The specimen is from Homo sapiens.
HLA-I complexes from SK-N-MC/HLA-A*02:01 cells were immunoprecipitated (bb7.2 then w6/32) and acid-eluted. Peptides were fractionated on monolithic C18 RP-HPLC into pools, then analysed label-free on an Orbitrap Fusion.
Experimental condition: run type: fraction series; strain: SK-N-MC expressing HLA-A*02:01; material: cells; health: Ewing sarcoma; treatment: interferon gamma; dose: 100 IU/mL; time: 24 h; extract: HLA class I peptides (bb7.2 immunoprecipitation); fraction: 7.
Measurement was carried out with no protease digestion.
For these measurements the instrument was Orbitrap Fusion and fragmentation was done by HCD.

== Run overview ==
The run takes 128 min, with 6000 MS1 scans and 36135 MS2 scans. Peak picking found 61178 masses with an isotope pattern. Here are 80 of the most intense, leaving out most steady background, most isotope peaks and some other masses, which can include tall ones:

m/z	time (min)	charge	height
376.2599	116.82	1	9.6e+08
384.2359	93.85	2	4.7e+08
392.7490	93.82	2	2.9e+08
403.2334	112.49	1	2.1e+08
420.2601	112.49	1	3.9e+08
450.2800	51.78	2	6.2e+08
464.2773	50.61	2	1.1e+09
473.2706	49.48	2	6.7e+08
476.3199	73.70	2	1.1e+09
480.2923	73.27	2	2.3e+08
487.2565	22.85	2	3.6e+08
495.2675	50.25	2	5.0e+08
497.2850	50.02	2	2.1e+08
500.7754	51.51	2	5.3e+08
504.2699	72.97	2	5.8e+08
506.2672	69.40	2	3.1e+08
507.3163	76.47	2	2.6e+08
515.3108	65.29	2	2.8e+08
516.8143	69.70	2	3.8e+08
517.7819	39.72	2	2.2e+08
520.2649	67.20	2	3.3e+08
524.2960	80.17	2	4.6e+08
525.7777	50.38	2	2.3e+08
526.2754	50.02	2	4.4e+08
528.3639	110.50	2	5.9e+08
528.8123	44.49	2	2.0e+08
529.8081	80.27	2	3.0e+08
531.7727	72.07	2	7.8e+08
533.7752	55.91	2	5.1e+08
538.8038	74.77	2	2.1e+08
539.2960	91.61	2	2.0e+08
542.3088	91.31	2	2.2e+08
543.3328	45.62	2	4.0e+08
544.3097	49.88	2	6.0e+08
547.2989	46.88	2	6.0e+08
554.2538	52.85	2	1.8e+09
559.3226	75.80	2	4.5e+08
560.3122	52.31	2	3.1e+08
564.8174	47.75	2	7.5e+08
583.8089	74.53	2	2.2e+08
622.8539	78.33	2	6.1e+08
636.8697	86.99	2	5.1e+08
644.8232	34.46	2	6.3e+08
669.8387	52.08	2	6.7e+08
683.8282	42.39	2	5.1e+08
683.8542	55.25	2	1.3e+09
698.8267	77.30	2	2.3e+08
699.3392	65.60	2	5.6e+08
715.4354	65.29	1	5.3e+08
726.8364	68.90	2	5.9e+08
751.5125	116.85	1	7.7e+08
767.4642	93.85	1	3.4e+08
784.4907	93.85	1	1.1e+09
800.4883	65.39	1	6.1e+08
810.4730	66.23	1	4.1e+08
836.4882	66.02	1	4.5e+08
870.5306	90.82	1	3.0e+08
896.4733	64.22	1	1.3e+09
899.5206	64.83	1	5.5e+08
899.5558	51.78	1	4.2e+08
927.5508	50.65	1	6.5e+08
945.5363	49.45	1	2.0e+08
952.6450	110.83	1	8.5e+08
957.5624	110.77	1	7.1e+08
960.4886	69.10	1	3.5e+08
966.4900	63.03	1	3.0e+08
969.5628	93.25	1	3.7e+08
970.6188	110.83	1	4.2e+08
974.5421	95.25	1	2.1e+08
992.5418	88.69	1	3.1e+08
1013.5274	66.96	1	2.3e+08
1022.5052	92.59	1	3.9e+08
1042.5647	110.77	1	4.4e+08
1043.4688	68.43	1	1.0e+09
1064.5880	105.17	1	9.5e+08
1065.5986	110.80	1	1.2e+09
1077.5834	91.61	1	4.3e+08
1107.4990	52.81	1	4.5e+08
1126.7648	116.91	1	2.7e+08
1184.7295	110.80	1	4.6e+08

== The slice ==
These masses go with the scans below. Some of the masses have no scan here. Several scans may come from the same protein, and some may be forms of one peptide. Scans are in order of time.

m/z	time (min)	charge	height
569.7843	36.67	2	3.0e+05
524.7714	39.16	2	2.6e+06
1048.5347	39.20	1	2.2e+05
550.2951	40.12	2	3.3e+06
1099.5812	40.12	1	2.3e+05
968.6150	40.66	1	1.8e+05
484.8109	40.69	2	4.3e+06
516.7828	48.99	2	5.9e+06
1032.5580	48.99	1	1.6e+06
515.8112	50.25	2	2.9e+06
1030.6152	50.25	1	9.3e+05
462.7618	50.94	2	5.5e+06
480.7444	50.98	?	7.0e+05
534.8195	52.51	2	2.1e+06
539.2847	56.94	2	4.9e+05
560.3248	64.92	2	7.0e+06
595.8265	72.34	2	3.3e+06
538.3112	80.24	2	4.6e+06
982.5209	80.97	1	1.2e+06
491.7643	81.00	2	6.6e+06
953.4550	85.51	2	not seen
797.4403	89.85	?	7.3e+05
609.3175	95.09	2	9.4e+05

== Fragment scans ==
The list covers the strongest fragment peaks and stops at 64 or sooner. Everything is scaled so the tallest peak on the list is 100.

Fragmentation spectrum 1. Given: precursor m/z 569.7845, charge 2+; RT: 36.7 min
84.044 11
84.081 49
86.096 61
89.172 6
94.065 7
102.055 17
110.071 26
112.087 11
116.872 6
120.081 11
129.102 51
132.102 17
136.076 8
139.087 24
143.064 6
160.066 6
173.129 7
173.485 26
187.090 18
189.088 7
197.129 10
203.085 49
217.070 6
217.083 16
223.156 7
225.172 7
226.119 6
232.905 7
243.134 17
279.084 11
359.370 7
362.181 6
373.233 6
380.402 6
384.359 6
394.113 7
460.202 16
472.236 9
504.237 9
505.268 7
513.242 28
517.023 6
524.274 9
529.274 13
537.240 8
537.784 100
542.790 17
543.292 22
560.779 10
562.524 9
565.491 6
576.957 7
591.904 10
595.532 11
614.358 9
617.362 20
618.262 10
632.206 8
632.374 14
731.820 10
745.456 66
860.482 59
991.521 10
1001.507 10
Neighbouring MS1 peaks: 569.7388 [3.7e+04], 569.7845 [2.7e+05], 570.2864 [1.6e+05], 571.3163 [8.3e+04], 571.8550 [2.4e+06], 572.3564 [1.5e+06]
Fragment matches: y1 +L at 132.102; y5 at 617.362; y6 +K at 745.456; y6 2+ at 373.233; y7 +D at 860.482; y8 +M at 991.521; b2 +M(+15.99)M at 279.084; b3 +D at 394.113; b8 2+ at 504.237; y2-H2O at 243.134; precursor-CH4SO 2+ at 537.784; precursor-H2O 2+ at 560.779; immonium E-H2O at 84.044; immonium K-NH3 at 84.081; immonium L/I at 86.096; immonium E at 102.055; immonium R-NH3 at 112.087
What it could be: {"M(+15.99)MDKRISEL": "90%"}

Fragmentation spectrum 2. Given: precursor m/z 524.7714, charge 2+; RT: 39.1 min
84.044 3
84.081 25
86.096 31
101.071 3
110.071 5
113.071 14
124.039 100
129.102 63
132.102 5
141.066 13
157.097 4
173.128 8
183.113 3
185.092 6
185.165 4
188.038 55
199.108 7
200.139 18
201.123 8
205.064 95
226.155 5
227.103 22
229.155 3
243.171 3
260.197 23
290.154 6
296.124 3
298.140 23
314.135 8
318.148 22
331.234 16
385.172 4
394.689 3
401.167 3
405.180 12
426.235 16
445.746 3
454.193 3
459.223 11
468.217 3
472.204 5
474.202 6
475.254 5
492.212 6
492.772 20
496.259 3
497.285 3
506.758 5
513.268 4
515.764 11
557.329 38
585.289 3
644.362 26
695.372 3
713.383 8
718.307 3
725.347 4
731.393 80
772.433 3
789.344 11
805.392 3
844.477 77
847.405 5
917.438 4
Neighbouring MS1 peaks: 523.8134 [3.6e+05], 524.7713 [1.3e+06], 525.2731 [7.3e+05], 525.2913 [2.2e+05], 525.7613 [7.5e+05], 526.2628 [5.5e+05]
Fragment matches: y1 +L at 132.102; y2 +K at 260.197; y3 +A at 331.234; y5 +PE at 557.329; y6 +S at 644.362; y7 +S at 731.393; y8 +I at 844.477; y9 2+ +M(+15.99) at 496.259; b2 +GM(+15.99) at 205.064; b3 +I at 318.148; b4 +S at 405.180; b5 +S at 492.212; b7 +PE at 718.307; b8 +A at 789.344; b9 +K at 917.438; b9 2+ at 459.223; y2-NH3 at 243.171; y7-H2O at 713.383; b2-CH4SO at 141.066; b5-H2O at 474.202; b8-CH4SO at 725.347; a3 at 290.154; precursor-CH4SO 2+ at 492.772; precursor-H2O 2+ at 515.764; int(SP-CO) at 157.097; int(IS-CO) at 173.128; int(IS-H2O) at 183.113; int(SP) at 185.092; int(PE-CO) at 199.108; int(AK) at 200.139; int(IS) at 201.123; int(PE) at 227.103; int(SPE-H2O) at 296.124; int(PEA) at 298.140; int(SPE) at 314.135; int(SPEA) at 385.172; int(SSPE) at 401.167; int(PEAK) at 426.235; immonium E-H2O at 84.044; immonium K-NH3 at 84.081; immonium L/I at 86.096
What it could be: {"GM(+15.99)ISSPEAKL": "99%"}

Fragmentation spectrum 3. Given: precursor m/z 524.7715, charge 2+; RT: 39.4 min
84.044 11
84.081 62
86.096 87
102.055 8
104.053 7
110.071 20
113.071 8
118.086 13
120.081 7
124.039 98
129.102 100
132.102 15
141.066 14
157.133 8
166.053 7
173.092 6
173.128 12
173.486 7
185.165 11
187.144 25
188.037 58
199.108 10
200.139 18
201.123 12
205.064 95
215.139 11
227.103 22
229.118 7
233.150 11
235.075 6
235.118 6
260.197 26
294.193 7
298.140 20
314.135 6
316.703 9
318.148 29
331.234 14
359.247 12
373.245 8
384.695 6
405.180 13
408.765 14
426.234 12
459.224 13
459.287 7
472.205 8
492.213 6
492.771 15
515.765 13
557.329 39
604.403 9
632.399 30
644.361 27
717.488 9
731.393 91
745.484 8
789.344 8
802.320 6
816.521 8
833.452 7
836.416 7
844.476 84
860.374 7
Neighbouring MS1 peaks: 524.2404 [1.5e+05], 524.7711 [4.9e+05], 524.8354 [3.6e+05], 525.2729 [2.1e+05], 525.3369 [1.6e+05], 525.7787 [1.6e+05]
Same precursor as scan 2 and at about the same time. Shared peaks include scan 2's b9 2+, y1, y2, y3, y5, y6, y7 and y8.
Fragment matches: y1 +L at 132.102; y2 +K at 260.197; y3 +A at 331.234; y5 +PE at 557.329; y6 +S at 644.361; y7 +S at 731.393; y8 +I at 844.476; b2 +GM(+15.99) at 205.064; b3 +I at 318.148; b4 +S at 405.180; b5 +S at 492.213; b8 +PEA at 789.344; b9 2+ +K at 459.224; b2-CH4SO at 141.066; precursor-CH4SO 2+ at 492.771; precursor-H2O 2+ at 515.765; int(IS-CO) at 173.128; int(PE-CO) at 199.108; int(AK) at 200.139; int(IS) at 201.123; int(PE) at 227.103; int(PEA) at 298.140; int(SPE) at 314.135; int(PEAK) at 426.234; immonium E-H2O at 84.044; immonium K-NH3 at 84.081; immonium L/I at 86.096; immonium E at 102.055; immonium M at 104.053
What it could be: {"GM(+15.99)ISSPEAKL": "99%"}

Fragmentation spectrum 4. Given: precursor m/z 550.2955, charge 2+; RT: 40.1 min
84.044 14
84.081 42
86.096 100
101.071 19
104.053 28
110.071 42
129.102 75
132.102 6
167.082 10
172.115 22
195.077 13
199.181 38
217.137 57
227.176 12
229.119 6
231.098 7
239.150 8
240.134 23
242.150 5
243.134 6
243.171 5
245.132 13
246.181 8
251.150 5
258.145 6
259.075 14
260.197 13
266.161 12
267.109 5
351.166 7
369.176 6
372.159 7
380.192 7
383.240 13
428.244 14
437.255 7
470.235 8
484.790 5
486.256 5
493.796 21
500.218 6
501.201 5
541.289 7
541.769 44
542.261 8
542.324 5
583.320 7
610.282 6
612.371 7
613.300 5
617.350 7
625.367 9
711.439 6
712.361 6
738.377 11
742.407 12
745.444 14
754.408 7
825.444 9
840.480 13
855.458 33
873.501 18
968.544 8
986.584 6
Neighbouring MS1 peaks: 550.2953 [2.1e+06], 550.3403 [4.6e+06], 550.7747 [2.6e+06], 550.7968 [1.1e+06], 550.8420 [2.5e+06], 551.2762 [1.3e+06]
Fragment matches: y2 +KV at 246.181; y3 +H at 383.240; y5 +IE at 625.367; y6 +E at 754.408; y7 +T at 855.458; y8 +L at 968.544; b2 +ML at 245.132; a2 at 217.137; precursor-H2O 2+ at 541.289; int(IEH) at 380.192; immonium E-H2O at 84.044; immonium K-NH3 at 84.081; immonium L/I at 86.096; immonium M at 104.053; immonium H at 110.071
What it could be: {"MLTEIEHKV": "99%"}
Probable co-eluting peptide: LLQKEVEKL (2+, m/z 550.34): y1 at 132.102; b2 at 227.176; y2 at 260.197; b5 at 612.371; y5 at 617.350; b6 at 711.439; y6 at 745.444; b7 at 840.480; y7 at 873.501; y8 at 986.584

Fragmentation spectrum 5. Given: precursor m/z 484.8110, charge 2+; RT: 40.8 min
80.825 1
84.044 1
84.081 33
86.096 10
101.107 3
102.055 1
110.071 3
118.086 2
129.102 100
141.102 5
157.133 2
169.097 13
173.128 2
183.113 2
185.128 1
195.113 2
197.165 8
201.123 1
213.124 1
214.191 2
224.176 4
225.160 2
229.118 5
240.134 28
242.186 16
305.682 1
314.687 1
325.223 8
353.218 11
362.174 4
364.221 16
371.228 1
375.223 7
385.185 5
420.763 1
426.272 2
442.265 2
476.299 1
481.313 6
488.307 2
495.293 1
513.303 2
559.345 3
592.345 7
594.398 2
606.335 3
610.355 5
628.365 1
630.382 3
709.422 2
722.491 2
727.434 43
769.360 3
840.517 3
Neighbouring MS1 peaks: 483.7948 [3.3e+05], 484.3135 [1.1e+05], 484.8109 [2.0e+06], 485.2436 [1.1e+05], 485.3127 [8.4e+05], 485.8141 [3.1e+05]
Fragment matches: y1 +V at 118.086; y3 +KE at 375.223; y4 +L at 488.307; y5 +A at 559.345; y6 +A at 630.382; y7 +P at 727.434; y7 2+ at 364.221; y8 +I at 840.517; y8 2+ at 420.763; b2 +KI at 242.186; b5 +PAA at 481.313; b6 +L at 594.398; b7 +K at 722.491; b8 2+ +E at 426.272; y2-H2O at 229.118; y7-H2O at 709.422; b2-H2O at 224.176; b2-NH3 at 225.160; a1 at 101.107; a2 at 214.191; precursor-NH3 2+ at 476.299; int(PAA) at 240.134; int(IPAA) at 353.218; int(LKE) at 371.228; int(ALKE) at 442.265; int(PAALKE) at 610.355; immonium E-H2O at 84.044; immonium K-NH3 at 84.081; immonium L/I at 86.096; immonium E at 102.055
What it could be: {"KIPAALKEV": "99%"}

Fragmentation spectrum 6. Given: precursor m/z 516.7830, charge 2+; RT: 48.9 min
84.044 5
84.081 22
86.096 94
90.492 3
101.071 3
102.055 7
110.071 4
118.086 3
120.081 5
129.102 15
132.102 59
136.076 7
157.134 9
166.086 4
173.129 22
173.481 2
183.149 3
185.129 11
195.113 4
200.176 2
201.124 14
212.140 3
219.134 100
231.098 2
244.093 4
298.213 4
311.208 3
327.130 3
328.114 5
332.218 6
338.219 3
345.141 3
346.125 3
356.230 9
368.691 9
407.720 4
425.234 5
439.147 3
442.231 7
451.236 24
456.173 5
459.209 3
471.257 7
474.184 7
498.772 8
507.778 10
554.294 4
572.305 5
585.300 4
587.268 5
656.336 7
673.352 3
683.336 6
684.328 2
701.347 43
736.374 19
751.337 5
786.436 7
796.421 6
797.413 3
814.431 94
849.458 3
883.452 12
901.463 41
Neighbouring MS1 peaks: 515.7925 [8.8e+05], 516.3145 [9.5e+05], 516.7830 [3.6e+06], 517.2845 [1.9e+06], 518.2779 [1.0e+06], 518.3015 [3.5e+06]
Fragment matches: y1 +L at 132.102; y2 +S at 219.134; y3 +I at 332.218; b3 +KVQ at 356.230; b4 +D at 471.257; b5 +T at 572.305; b6 +E at 701.347; b7 +I at 814.431; b7 2+ at 407.720; b8 +S at 901.463; b8 2+ at 451.236; y2-H2O at 201.124; b3-H2O at 338.219; b5-H2O at 554.294; b6-H2O at 683.336; b7-H2O at 796.421; b8-H2O at 883.452; b8-H2O 2+ at 442.231; a2 at 200.176; a6 at 673.352; a7 at 786.436; precursor-H2O 2+ at 507.778; int(TE) at 231.098; int(QD) at 244.093; int(QDT-H2O) at 327.130; int(DTE-H2O) at 328.114; int(QDT) at 345.141; int(DTE) at 346.125; int(DTEI) at 459.209; int(QDTE) at 474.184; immonium E-H2O at 84.044; immonium K-NH3 at 84.081; immonium L/I at 86.096; immonium Q at 101.071; immonium E at 102.055
What it could be: {"KVQDTEISL": "99%"}

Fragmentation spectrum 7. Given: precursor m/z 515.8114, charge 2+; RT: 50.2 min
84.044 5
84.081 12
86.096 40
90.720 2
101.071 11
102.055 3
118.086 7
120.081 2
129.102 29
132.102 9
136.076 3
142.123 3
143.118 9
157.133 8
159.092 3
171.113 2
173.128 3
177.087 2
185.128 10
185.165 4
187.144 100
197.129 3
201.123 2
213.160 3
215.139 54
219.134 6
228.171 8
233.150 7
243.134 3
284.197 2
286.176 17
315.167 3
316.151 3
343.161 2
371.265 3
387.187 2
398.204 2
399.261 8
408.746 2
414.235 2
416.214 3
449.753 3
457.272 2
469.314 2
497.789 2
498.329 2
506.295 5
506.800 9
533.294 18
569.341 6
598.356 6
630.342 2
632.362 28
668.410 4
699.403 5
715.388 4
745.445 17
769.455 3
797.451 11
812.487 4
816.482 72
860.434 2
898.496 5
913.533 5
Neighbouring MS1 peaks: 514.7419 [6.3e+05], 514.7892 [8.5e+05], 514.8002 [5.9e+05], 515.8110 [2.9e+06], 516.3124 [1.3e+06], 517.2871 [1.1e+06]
Fragment matches: y1 +V at 118.086; y2 +T at 219.134; y5 +KGE at 533.294; y6 +V at 632.362; y7 +I at 745.445; y8 +A at 816.482; y8 2+ at 408.746; b2 +TL at 215.139; b3 +A at 286.176; b4 +I at 399.261; b5 +V at 498.329; b8 +KGE at 812.487; b9 +T at 913.533; b9 2+ at 457.272; y2-H2O at 201.123; y4-H2O at 387.187; b2-H2O at 197.129; a2 at 187.144; a4 at 371.265; precursor-H2O 2+ at 506.800; int(LA-CO) at 157.133; int(LA) at 185.128; int(IV-CO) at 185.165; int(IV) at 213.160; int(VK) at 228.171; int(AIV) at 284.197; int(KGE) at 315.167; int(VKGE) at 414.235; int(KGET) at 416.214; immonium E-H2O at 84.044; immonium K-NH3 at 84.081; immonium L/I at 86.096; immonium E at 102.055
What it could be: {"TLAIVKGETV": "99%"}

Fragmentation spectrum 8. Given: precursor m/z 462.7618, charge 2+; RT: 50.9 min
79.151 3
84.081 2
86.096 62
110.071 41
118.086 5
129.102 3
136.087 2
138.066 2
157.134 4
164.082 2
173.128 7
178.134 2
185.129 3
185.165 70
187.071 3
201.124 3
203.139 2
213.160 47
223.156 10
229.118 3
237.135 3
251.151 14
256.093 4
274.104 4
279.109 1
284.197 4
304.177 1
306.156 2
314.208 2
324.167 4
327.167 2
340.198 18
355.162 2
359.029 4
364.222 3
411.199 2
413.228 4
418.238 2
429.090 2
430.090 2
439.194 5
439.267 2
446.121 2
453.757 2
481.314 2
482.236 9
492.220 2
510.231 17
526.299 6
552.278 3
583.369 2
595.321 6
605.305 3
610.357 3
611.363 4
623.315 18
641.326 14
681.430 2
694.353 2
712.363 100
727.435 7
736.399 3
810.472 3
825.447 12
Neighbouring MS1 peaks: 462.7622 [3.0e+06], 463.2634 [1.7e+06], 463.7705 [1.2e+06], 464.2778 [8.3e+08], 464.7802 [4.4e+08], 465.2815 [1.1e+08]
Fragment matches: y2 +LA at 203.139; y3 +H at 340.198; y4 +V at 439.267; y5 +S at 526.299; y6 +D at 641.326; y7 +A at 712.363; y8 +L at 825.447; y8 2+ at 413.228; b2 +VL at 213.160; b3 +A at 284.197; b8 2+ at 418.238; y2-H2O at 185.129; y6-H2O at 623.315; y7-H2O at 694.353; a2 at 185.165; precursor-H2O 2+ at 453.757; int(AD) at 187.071; int(HL-CO) at 223.156; int(VH) at 237.135; int(HL) at 251.151; int(ADS-H2O) at 256.093; int(ADS) at 274.104; int(SVH-H2O) at 306.156; int(SVH) at 324.167; int(DSVH) at 439.194; immonium L/I at 86.096; immonium H at 110.071
What it could be: {"VLADSVHLA": "99%"}

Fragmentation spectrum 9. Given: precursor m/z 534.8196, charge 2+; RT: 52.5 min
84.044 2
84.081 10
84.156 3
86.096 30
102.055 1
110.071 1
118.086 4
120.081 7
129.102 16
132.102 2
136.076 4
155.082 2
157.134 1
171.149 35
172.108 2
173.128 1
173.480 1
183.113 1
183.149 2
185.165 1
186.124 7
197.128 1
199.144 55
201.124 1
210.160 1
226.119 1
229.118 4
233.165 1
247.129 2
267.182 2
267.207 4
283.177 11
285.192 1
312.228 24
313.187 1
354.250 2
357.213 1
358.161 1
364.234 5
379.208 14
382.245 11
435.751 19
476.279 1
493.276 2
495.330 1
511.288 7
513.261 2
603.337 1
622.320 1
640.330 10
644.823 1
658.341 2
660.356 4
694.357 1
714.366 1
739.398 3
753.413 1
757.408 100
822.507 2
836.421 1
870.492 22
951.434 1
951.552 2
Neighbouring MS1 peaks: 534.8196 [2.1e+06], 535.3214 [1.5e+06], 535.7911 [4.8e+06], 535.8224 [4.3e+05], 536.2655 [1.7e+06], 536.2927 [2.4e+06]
Fragment matches: y1 +V at 118.086; y2 +E at 247.129; y5 +KVE at 603.337; y6 +G at 660.356; y7 +P at 757.408; y7 2+ at 379.208; y8 +I at 870.492; y8 2+ at 435.751; b2 +VV at 199.144; b3 +I at 312.228; b8 at 822.507; b9 +E at 951.552; b9 2+ at 476.279; y2-H2O at 229.118; y3-H2O at 358.161; y7-H2O at 739.398; a2 at 171.149; int(PG) at 155.082; int(GK) at 186.124; int(PGK) at 283.177; int(GKV) at 285.192; int(KVE) at 357.213; int(PGKV) at 382.245; int(PGKVE) at 511.288; int(PGKVEE) at 640.330; immonium E-H2O at 84.044; immonium K-NH3 at 84.081; immonium L/I at 86.096; immonium E at 102.055
What it could be: {"VVIPGKVEEV": "99%"}

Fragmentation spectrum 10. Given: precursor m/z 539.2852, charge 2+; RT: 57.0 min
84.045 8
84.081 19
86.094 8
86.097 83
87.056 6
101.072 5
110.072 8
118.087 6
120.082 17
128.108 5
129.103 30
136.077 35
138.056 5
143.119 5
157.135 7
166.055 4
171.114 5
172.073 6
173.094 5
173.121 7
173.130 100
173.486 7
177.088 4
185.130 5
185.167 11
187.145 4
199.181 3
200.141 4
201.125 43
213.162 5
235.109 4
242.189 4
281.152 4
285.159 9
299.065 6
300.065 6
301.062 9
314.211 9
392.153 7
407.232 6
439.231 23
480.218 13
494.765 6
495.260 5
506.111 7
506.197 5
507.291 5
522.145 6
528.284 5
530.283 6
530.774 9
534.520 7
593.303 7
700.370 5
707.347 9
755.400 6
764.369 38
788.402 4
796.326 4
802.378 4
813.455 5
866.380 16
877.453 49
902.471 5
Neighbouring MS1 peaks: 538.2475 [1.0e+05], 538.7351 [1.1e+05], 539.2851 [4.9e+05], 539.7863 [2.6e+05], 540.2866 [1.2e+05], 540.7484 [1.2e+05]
Fragment matches: y4 at 480.218; y5 +L at 593.303; y6 +N at 707.347; y7 +G at 764.369; y8 +L at 877.453; y8 2+ at 439.231; b2 +SI at 201.125; b3 +L at 314.211; b9 2+ at 494.765; y2-CH4SO at 173.094; y7-CH4SO at 700.370; y8-CH4SO at 813.455; y8-CH4SO 2+ at 407.232; a2 at 173.130; precursor-CH4SO 2+ at 507.291; precursor-H2O 2+ at 530.283; precursor-NH3 2+ at 530.774; int(LG-CO) at 143.119; int(LG) at 171.114; int(GN) at 172.073; int(LK) at 242.189; int(LGN) at 285.159; immonium K-NH3 at 84.081; immonium L/I at 86.097; immonium N at 87.056
What it could be: {"SILGNLKDM(+15.99)A": "99%"}

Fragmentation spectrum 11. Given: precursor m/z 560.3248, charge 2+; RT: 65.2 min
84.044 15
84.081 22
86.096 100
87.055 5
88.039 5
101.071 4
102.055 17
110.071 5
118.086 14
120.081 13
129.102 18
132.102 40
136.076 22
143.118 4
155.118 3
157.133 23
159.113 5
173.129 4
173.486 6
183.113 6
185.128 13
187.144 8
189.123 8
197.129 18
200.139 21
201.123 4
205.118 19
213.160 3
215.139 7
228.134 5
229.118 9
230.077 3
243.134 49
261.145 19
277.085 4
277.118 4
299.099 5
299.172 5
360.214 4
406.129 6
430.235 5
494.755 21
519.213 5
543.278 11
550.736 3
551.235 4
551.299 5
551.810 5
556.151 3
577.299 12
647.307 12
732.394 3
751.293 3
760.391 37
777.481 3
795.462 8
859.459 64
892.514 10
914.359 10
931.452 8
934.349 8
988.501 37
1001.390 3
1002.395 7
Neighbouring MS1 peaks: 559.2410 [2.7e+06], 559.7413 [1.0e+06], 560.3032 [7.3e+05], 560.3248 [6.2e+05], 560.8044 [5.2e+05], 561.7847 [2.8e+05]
Fragment matches: y1 +L at 132.102; y2 +E at 261.145; y6 at 777.481; y7 +D at 892.514; b2 +NL at 228.134; y2-H2O at 243.134; a1 at 87.055; a2 at 200.139; precursor-NH3 2+ at 551.810; immonium E-H2O at 84.044; immonium K-NH3 at 84.081; immonium L/I at 86.096; immonium D at 88.039; immonium E at 102.055; immonium F at 120.081
What it could be: {"NLDKKLFEL": "85%"}

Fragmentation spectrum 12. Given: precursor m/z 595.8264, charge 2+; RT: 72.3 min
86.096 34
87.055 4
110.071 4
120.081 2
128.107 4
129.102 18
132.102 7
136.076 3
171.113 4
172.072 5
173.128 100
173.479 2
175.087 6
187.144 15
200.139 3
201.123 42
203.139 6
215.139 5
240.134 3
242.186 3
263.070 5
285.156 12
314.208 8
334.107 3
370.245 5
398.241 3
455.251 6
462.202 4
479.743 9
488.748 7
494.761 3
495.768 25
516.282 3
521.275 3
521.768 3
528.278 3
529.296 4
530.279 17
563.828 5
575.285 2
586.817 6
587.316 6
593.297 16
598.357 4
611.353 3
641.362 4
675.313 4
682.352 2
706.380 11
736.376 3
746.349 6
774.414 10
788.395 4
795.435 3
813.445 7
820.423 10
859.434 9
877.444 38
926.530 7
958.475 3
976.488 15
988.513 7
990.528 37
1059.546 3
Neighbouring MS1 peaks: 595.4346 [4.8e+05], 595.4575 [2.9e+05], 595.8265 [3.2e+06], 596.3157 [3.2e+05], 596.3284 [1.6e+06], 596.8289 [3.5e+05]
Compared with scan 10, this peptide measures about 113.08 Da heavier. Recurring here: that scan's b2, b3 and b9 2+. Shifted by that mass: that scan's y4 to 593.297 (y5 here), y5 to 706.380 (y6 here), y6 to 820.423 (y7 here), y7 to 877.444 (y8 here), y8 to 990.528 (y9 here).
Fragment matches: y1 +L at 132.102; y2 +A at 203.139; y5 +KDM(+15.99) at 593.297; y6 +L at 706.380; y7 +N at 820.423; y8 +G at 877.444; y9 +L at 990.528; y9 2+ at 495.768; b2 +SI at 201.123; b3 +L at 314.208; b6 +GNL at 598.357; b9 +KDM(+15.99) at 988.513; b9 2+ at 494.761; b10 +A at 1059.546; b10 2+ at 530.279; y5-CH4SO at 529.296; y5-H2O at 575.285; y8-CH4SO at 813.445; y8-H2O at 859.434; y9-CH4SO at 926.530; b10-H2O 2+ at 521.275; b10-NH3 2+ at 521.768; a2 at 173.128; precursor-CH4SO 2+ at 563.828; precursor-H2O 2+ at 586.817; precursor-NH3 2+ at 587.316; int(LG) at 171.113; int(GN) at 172.072; int(LK) at 242.186; int(DM(+15.99)) at 263.070; int(LGN) at 285.156; int(DM(+15.99)A) at 334.107; int(ILGN) at 398.241; int(KDM(+15.99)A) at 462.202; immonium L/I at 86.096; immonium N at 87.055
What it could be: {"SILGNLKDM(+15.99)AL": "99%"}

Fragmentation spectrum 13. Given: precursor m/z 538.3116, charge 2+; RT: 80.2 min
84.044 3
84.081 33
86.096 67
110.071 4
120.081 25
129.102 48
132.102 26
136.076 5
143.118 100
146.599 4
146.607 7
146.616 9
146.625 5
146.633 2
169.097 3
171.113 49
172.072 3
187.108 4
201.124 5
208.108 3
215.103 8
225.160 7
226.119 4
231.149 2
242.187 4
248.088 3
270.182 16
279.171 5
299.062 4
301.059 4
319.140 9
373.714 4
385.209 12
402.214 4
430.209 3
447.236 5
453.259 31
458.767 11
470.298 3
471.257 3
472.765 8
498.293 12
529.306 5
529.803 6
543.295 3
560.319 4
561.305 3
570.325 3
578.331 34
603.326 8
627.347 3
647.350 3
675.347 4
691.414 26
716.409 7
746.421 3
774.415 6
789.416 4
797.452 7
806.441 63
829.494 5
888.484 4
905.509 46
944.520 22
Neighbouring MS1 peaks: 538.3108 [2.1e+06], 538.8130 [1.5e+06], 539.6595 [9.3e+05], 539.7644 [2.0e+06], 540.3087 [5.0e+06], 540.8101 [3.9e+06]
Fragment matches: y1 +L at 132.102; y2 +F at 279.171; y5 +KNG at 578.331; y6 +I at 691.414; y7 +D at 806.441; y8 +V at 905.509; y8 2+ at 453.259; b2 +GI at 171.113; b3 +V at 270.182; b4 +D at 385.209; b5 +I at 498.293; b8 +KNG at 797.452; b9 +F at 944.520; b9 2+ at 472.765; y5-NH3 at 561.305; y7-NH3 at 789.416; y8-NH3 at 888.484; a2 at 143.118; a3 at 242.187; a5 at 470.298; precursor-H2O 2+ at 529.306; precursor-NH3 2+ at 529.803; int(NG) at 172.072; int(VD-CO) at 187.108; int(VD) at 215.103; int(NGF) at 319.140; int(KNGF) at 447.236; int(DIKN) at 471.257; immonium K-NH3 at 84.081; immonium L/I at 86.096; immonium F at 120.081
What it could be: {"GIVDIKNGFL": "99%"}

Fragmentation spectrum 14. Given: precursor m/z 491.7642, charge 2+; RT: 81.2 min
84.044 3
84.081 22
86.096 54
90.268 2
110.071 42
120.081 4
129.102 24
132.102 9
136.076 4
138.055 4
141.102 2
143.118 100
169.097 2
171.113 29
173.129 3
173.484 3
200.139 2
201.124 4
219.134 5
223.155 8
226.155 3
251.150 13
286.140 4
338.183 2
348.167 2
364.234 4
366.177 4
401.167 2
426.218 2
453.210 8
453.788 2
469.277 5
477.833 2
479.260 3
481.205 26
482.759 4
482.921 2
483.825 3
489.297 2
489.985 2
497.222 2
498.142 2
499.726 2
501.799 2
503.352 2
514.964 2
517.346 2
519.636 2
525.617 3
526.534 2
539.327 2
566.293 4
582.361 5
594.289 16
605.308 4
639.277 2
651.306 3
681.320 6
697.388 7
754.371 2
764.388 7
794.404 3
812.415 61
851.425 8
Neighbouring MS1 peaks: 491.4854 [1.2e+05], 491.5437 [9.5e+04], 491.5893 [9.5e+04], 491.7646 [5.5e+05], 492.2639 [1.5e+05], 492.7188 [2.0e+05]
Fragment matches: y1 +L at 132.102; y2 +S at 219.134; y4 +HI at 469.277; y5 +L at 582.361; y6 +D at 697.388; y7 +D at 812.415; b2 +GI at 171.113; b3 +D at 286.140; b4 +D at 401.167; b6 +LH at 651.306; b7 +I at 764.388; b8 +S at 851.425; b8 2+ at 426.218; y2-H2O at 201.124; y7-H2O at 794.404; a2 at 143.118; precursor-H2O 2+ at 482.759; int(LH-CO) at 223.155; int(LH) at 251.150; int(HIS) at 338.183; int(LHI) at 364.234; int(DLH) at 366.177; int(DLHI) at 479.260; int(DDLH) at 481.205; immonium L/I at 86.096; immonium H at 110.071
What it could be: {"GIDDLHISL": "99%"}

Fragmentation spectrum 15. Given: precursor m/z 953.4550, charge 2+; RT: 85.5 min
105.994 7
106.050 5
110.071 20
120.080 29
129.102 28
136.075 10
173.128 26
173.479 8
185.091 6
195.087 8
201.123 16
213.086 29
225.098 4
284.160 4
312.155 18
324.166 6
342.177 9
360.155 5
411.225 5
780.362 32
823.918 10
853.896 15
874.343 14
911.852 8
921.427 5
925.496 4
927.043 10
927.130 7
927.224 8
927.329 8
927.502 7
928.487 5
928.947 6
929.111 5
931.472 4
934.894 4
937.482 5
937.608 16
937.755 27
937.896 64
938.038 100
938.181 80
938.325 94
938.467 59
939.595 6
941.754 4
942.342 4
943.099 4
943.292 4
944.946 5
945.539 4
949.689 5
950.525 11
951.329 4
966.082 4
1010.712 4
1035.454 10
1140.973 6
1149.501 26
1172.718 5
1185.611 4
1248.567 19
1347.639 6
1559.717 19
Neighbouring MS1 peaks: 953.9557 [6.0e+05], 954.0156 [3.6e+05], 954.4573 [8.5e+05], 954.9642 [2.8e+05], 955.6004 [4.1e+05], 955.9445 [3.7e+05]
Fragment matches: nothing assigned
What it could be: unassigned

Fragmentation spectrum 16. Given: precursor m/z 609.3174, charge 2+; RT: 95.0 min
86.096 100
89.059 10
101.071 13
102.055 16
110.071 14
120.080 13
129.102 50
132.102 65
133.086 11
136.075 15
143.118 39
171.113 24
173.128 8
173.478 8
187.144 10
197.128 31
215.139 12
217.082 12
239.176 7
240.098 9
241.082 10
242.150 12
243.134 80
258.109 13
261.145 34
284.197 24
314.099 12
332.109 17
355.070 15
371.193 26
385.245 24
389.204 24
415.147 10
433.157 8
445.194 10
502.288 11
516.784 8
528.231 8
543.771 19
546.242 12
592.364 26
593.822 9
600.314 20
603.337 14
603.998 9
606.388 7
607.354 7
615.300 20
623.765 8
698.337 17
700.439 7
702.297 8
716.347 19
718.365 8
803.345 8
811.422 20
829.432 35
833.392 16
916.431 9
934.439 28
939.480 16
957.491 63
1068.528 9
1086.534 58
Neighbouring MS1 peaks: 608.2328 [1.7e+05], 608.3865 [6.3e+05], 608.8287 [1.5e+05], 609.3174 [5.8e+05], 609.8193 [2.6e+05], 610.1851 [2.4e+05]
Fragment matches: y1 +L at 132.102; y2 +E at 261.145; y3 +Q at 389.204; y4 +L at 502.288; y5 +T at 603.337; y6 +D at 718.365; y7 +D at 833.392; y8 +T at 934.439; b2 +GL at 171.113; b3 +L at 284.197; b4 +T at 385.245; b6 +DD at 615.300; b7 +T at 716.347; b8 +L at 829.432; b9 +Q at 957.491; b10 +E at 1086.534; y2-H2O at 243.134; y3-H2O at 371.193; y8-H2O at 916.431; b7-H2O at 698.337; b8-H2O at 811.422; b9-H2O at 939.480; b10-H2O at 1068.528; a2 at 143.118; precursor-H2O 2+ at 600.314; int(LT-CO) at 187.144; int(LT-H2O) at 197.128; int(LT) at 215.139; int(TD) at 217.082; int(QE-H2O) at 240.098; int(LQ) at 242.150; int(QE) at 258.109; int(TDD-H2O) at 314.099; int(TDD) at 332.109; int(TDDT) at 433.157; int(LTDD) at 445.194; immonium L/I at 86.096; immonium Q at 101.071; immonium E at 102.055
What it could be: {"GLLTDDTLQEL": "99%"}

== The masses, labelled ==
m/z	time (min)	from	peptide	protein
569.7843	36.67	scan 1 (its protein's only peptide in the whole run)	M(+15.99)MDKRISEL	PPP1R13B (rests on one peptide)
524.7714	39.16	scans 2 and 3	GM(+15.99)ISSPEAKL	SYNE2
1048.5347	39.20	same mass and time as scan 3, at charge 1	GM(+15.99)ISSPEAKL	SYNE2
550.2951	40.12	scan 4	MLTEIEHKV	SYNE2
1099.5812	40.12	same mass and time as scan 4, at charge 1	MLTEIEHKV	SYNE2
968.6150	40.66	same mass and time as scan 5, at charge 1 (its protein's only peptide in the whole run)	KIPAALKEV	FGD6 (rests on one peptide)
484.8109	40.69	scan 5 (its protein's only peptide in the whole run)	KIPAALKEV	FGD6 (rests on one peptide)
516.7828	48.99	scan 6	KVQDTEISL	SYNE2
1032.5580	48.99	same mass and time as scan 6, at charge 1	KVQDTEISL	SYNE2
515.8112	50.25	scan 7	TLAIVKGETV	AGK
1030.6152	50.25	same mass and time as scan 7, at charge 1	TLAIVKGETV	AGK
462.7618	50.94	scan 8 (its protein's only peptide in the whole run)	VLADSVHLA	OIP5 (rests on one peptide)
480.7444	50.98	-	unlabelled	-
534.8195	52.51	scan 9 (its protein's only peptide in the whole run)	VVIPGKVEEV	CARM1 (rests on one peptide)
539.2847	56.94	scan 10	SILGNLKDM(+15.99)A	SNAP23
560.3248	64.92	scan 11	NLDKKLFEL	SYNE2
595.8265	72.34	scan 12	SILGNLKDM(+15.99)AL	SNAP23
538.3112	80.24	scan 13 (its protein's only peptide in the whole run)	GIVDIKNGFL	TDRD3 (rests on one peptide)
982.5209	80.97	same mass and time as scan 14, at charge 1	GIDDLHISL	SYNE2
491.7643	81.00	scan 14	GIDDLHISL	SYNE2
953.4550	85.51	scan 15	unlabelled	-
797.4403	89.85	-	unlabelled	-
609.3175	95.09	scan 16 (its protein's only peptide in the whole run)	GLLTDDTLQEL	GCFC2 (rests on one peptide)

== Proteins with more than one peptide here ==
- Scans 2, 3, 4, 6, 11 and 14: 5 peptides of Nesprin-2 (SYNE2, Q8WXH0). These scans cover residues 17-25, 2634-2642, 3318-3327, 4282-4290 and 4528-4536 of its 6885 residues.
- Scans 10 and 12: 2 peptides of Synaptosomal-associated protein 23 (SNAP23, O00161). These scans cover residues 161-171 of its 211 residues.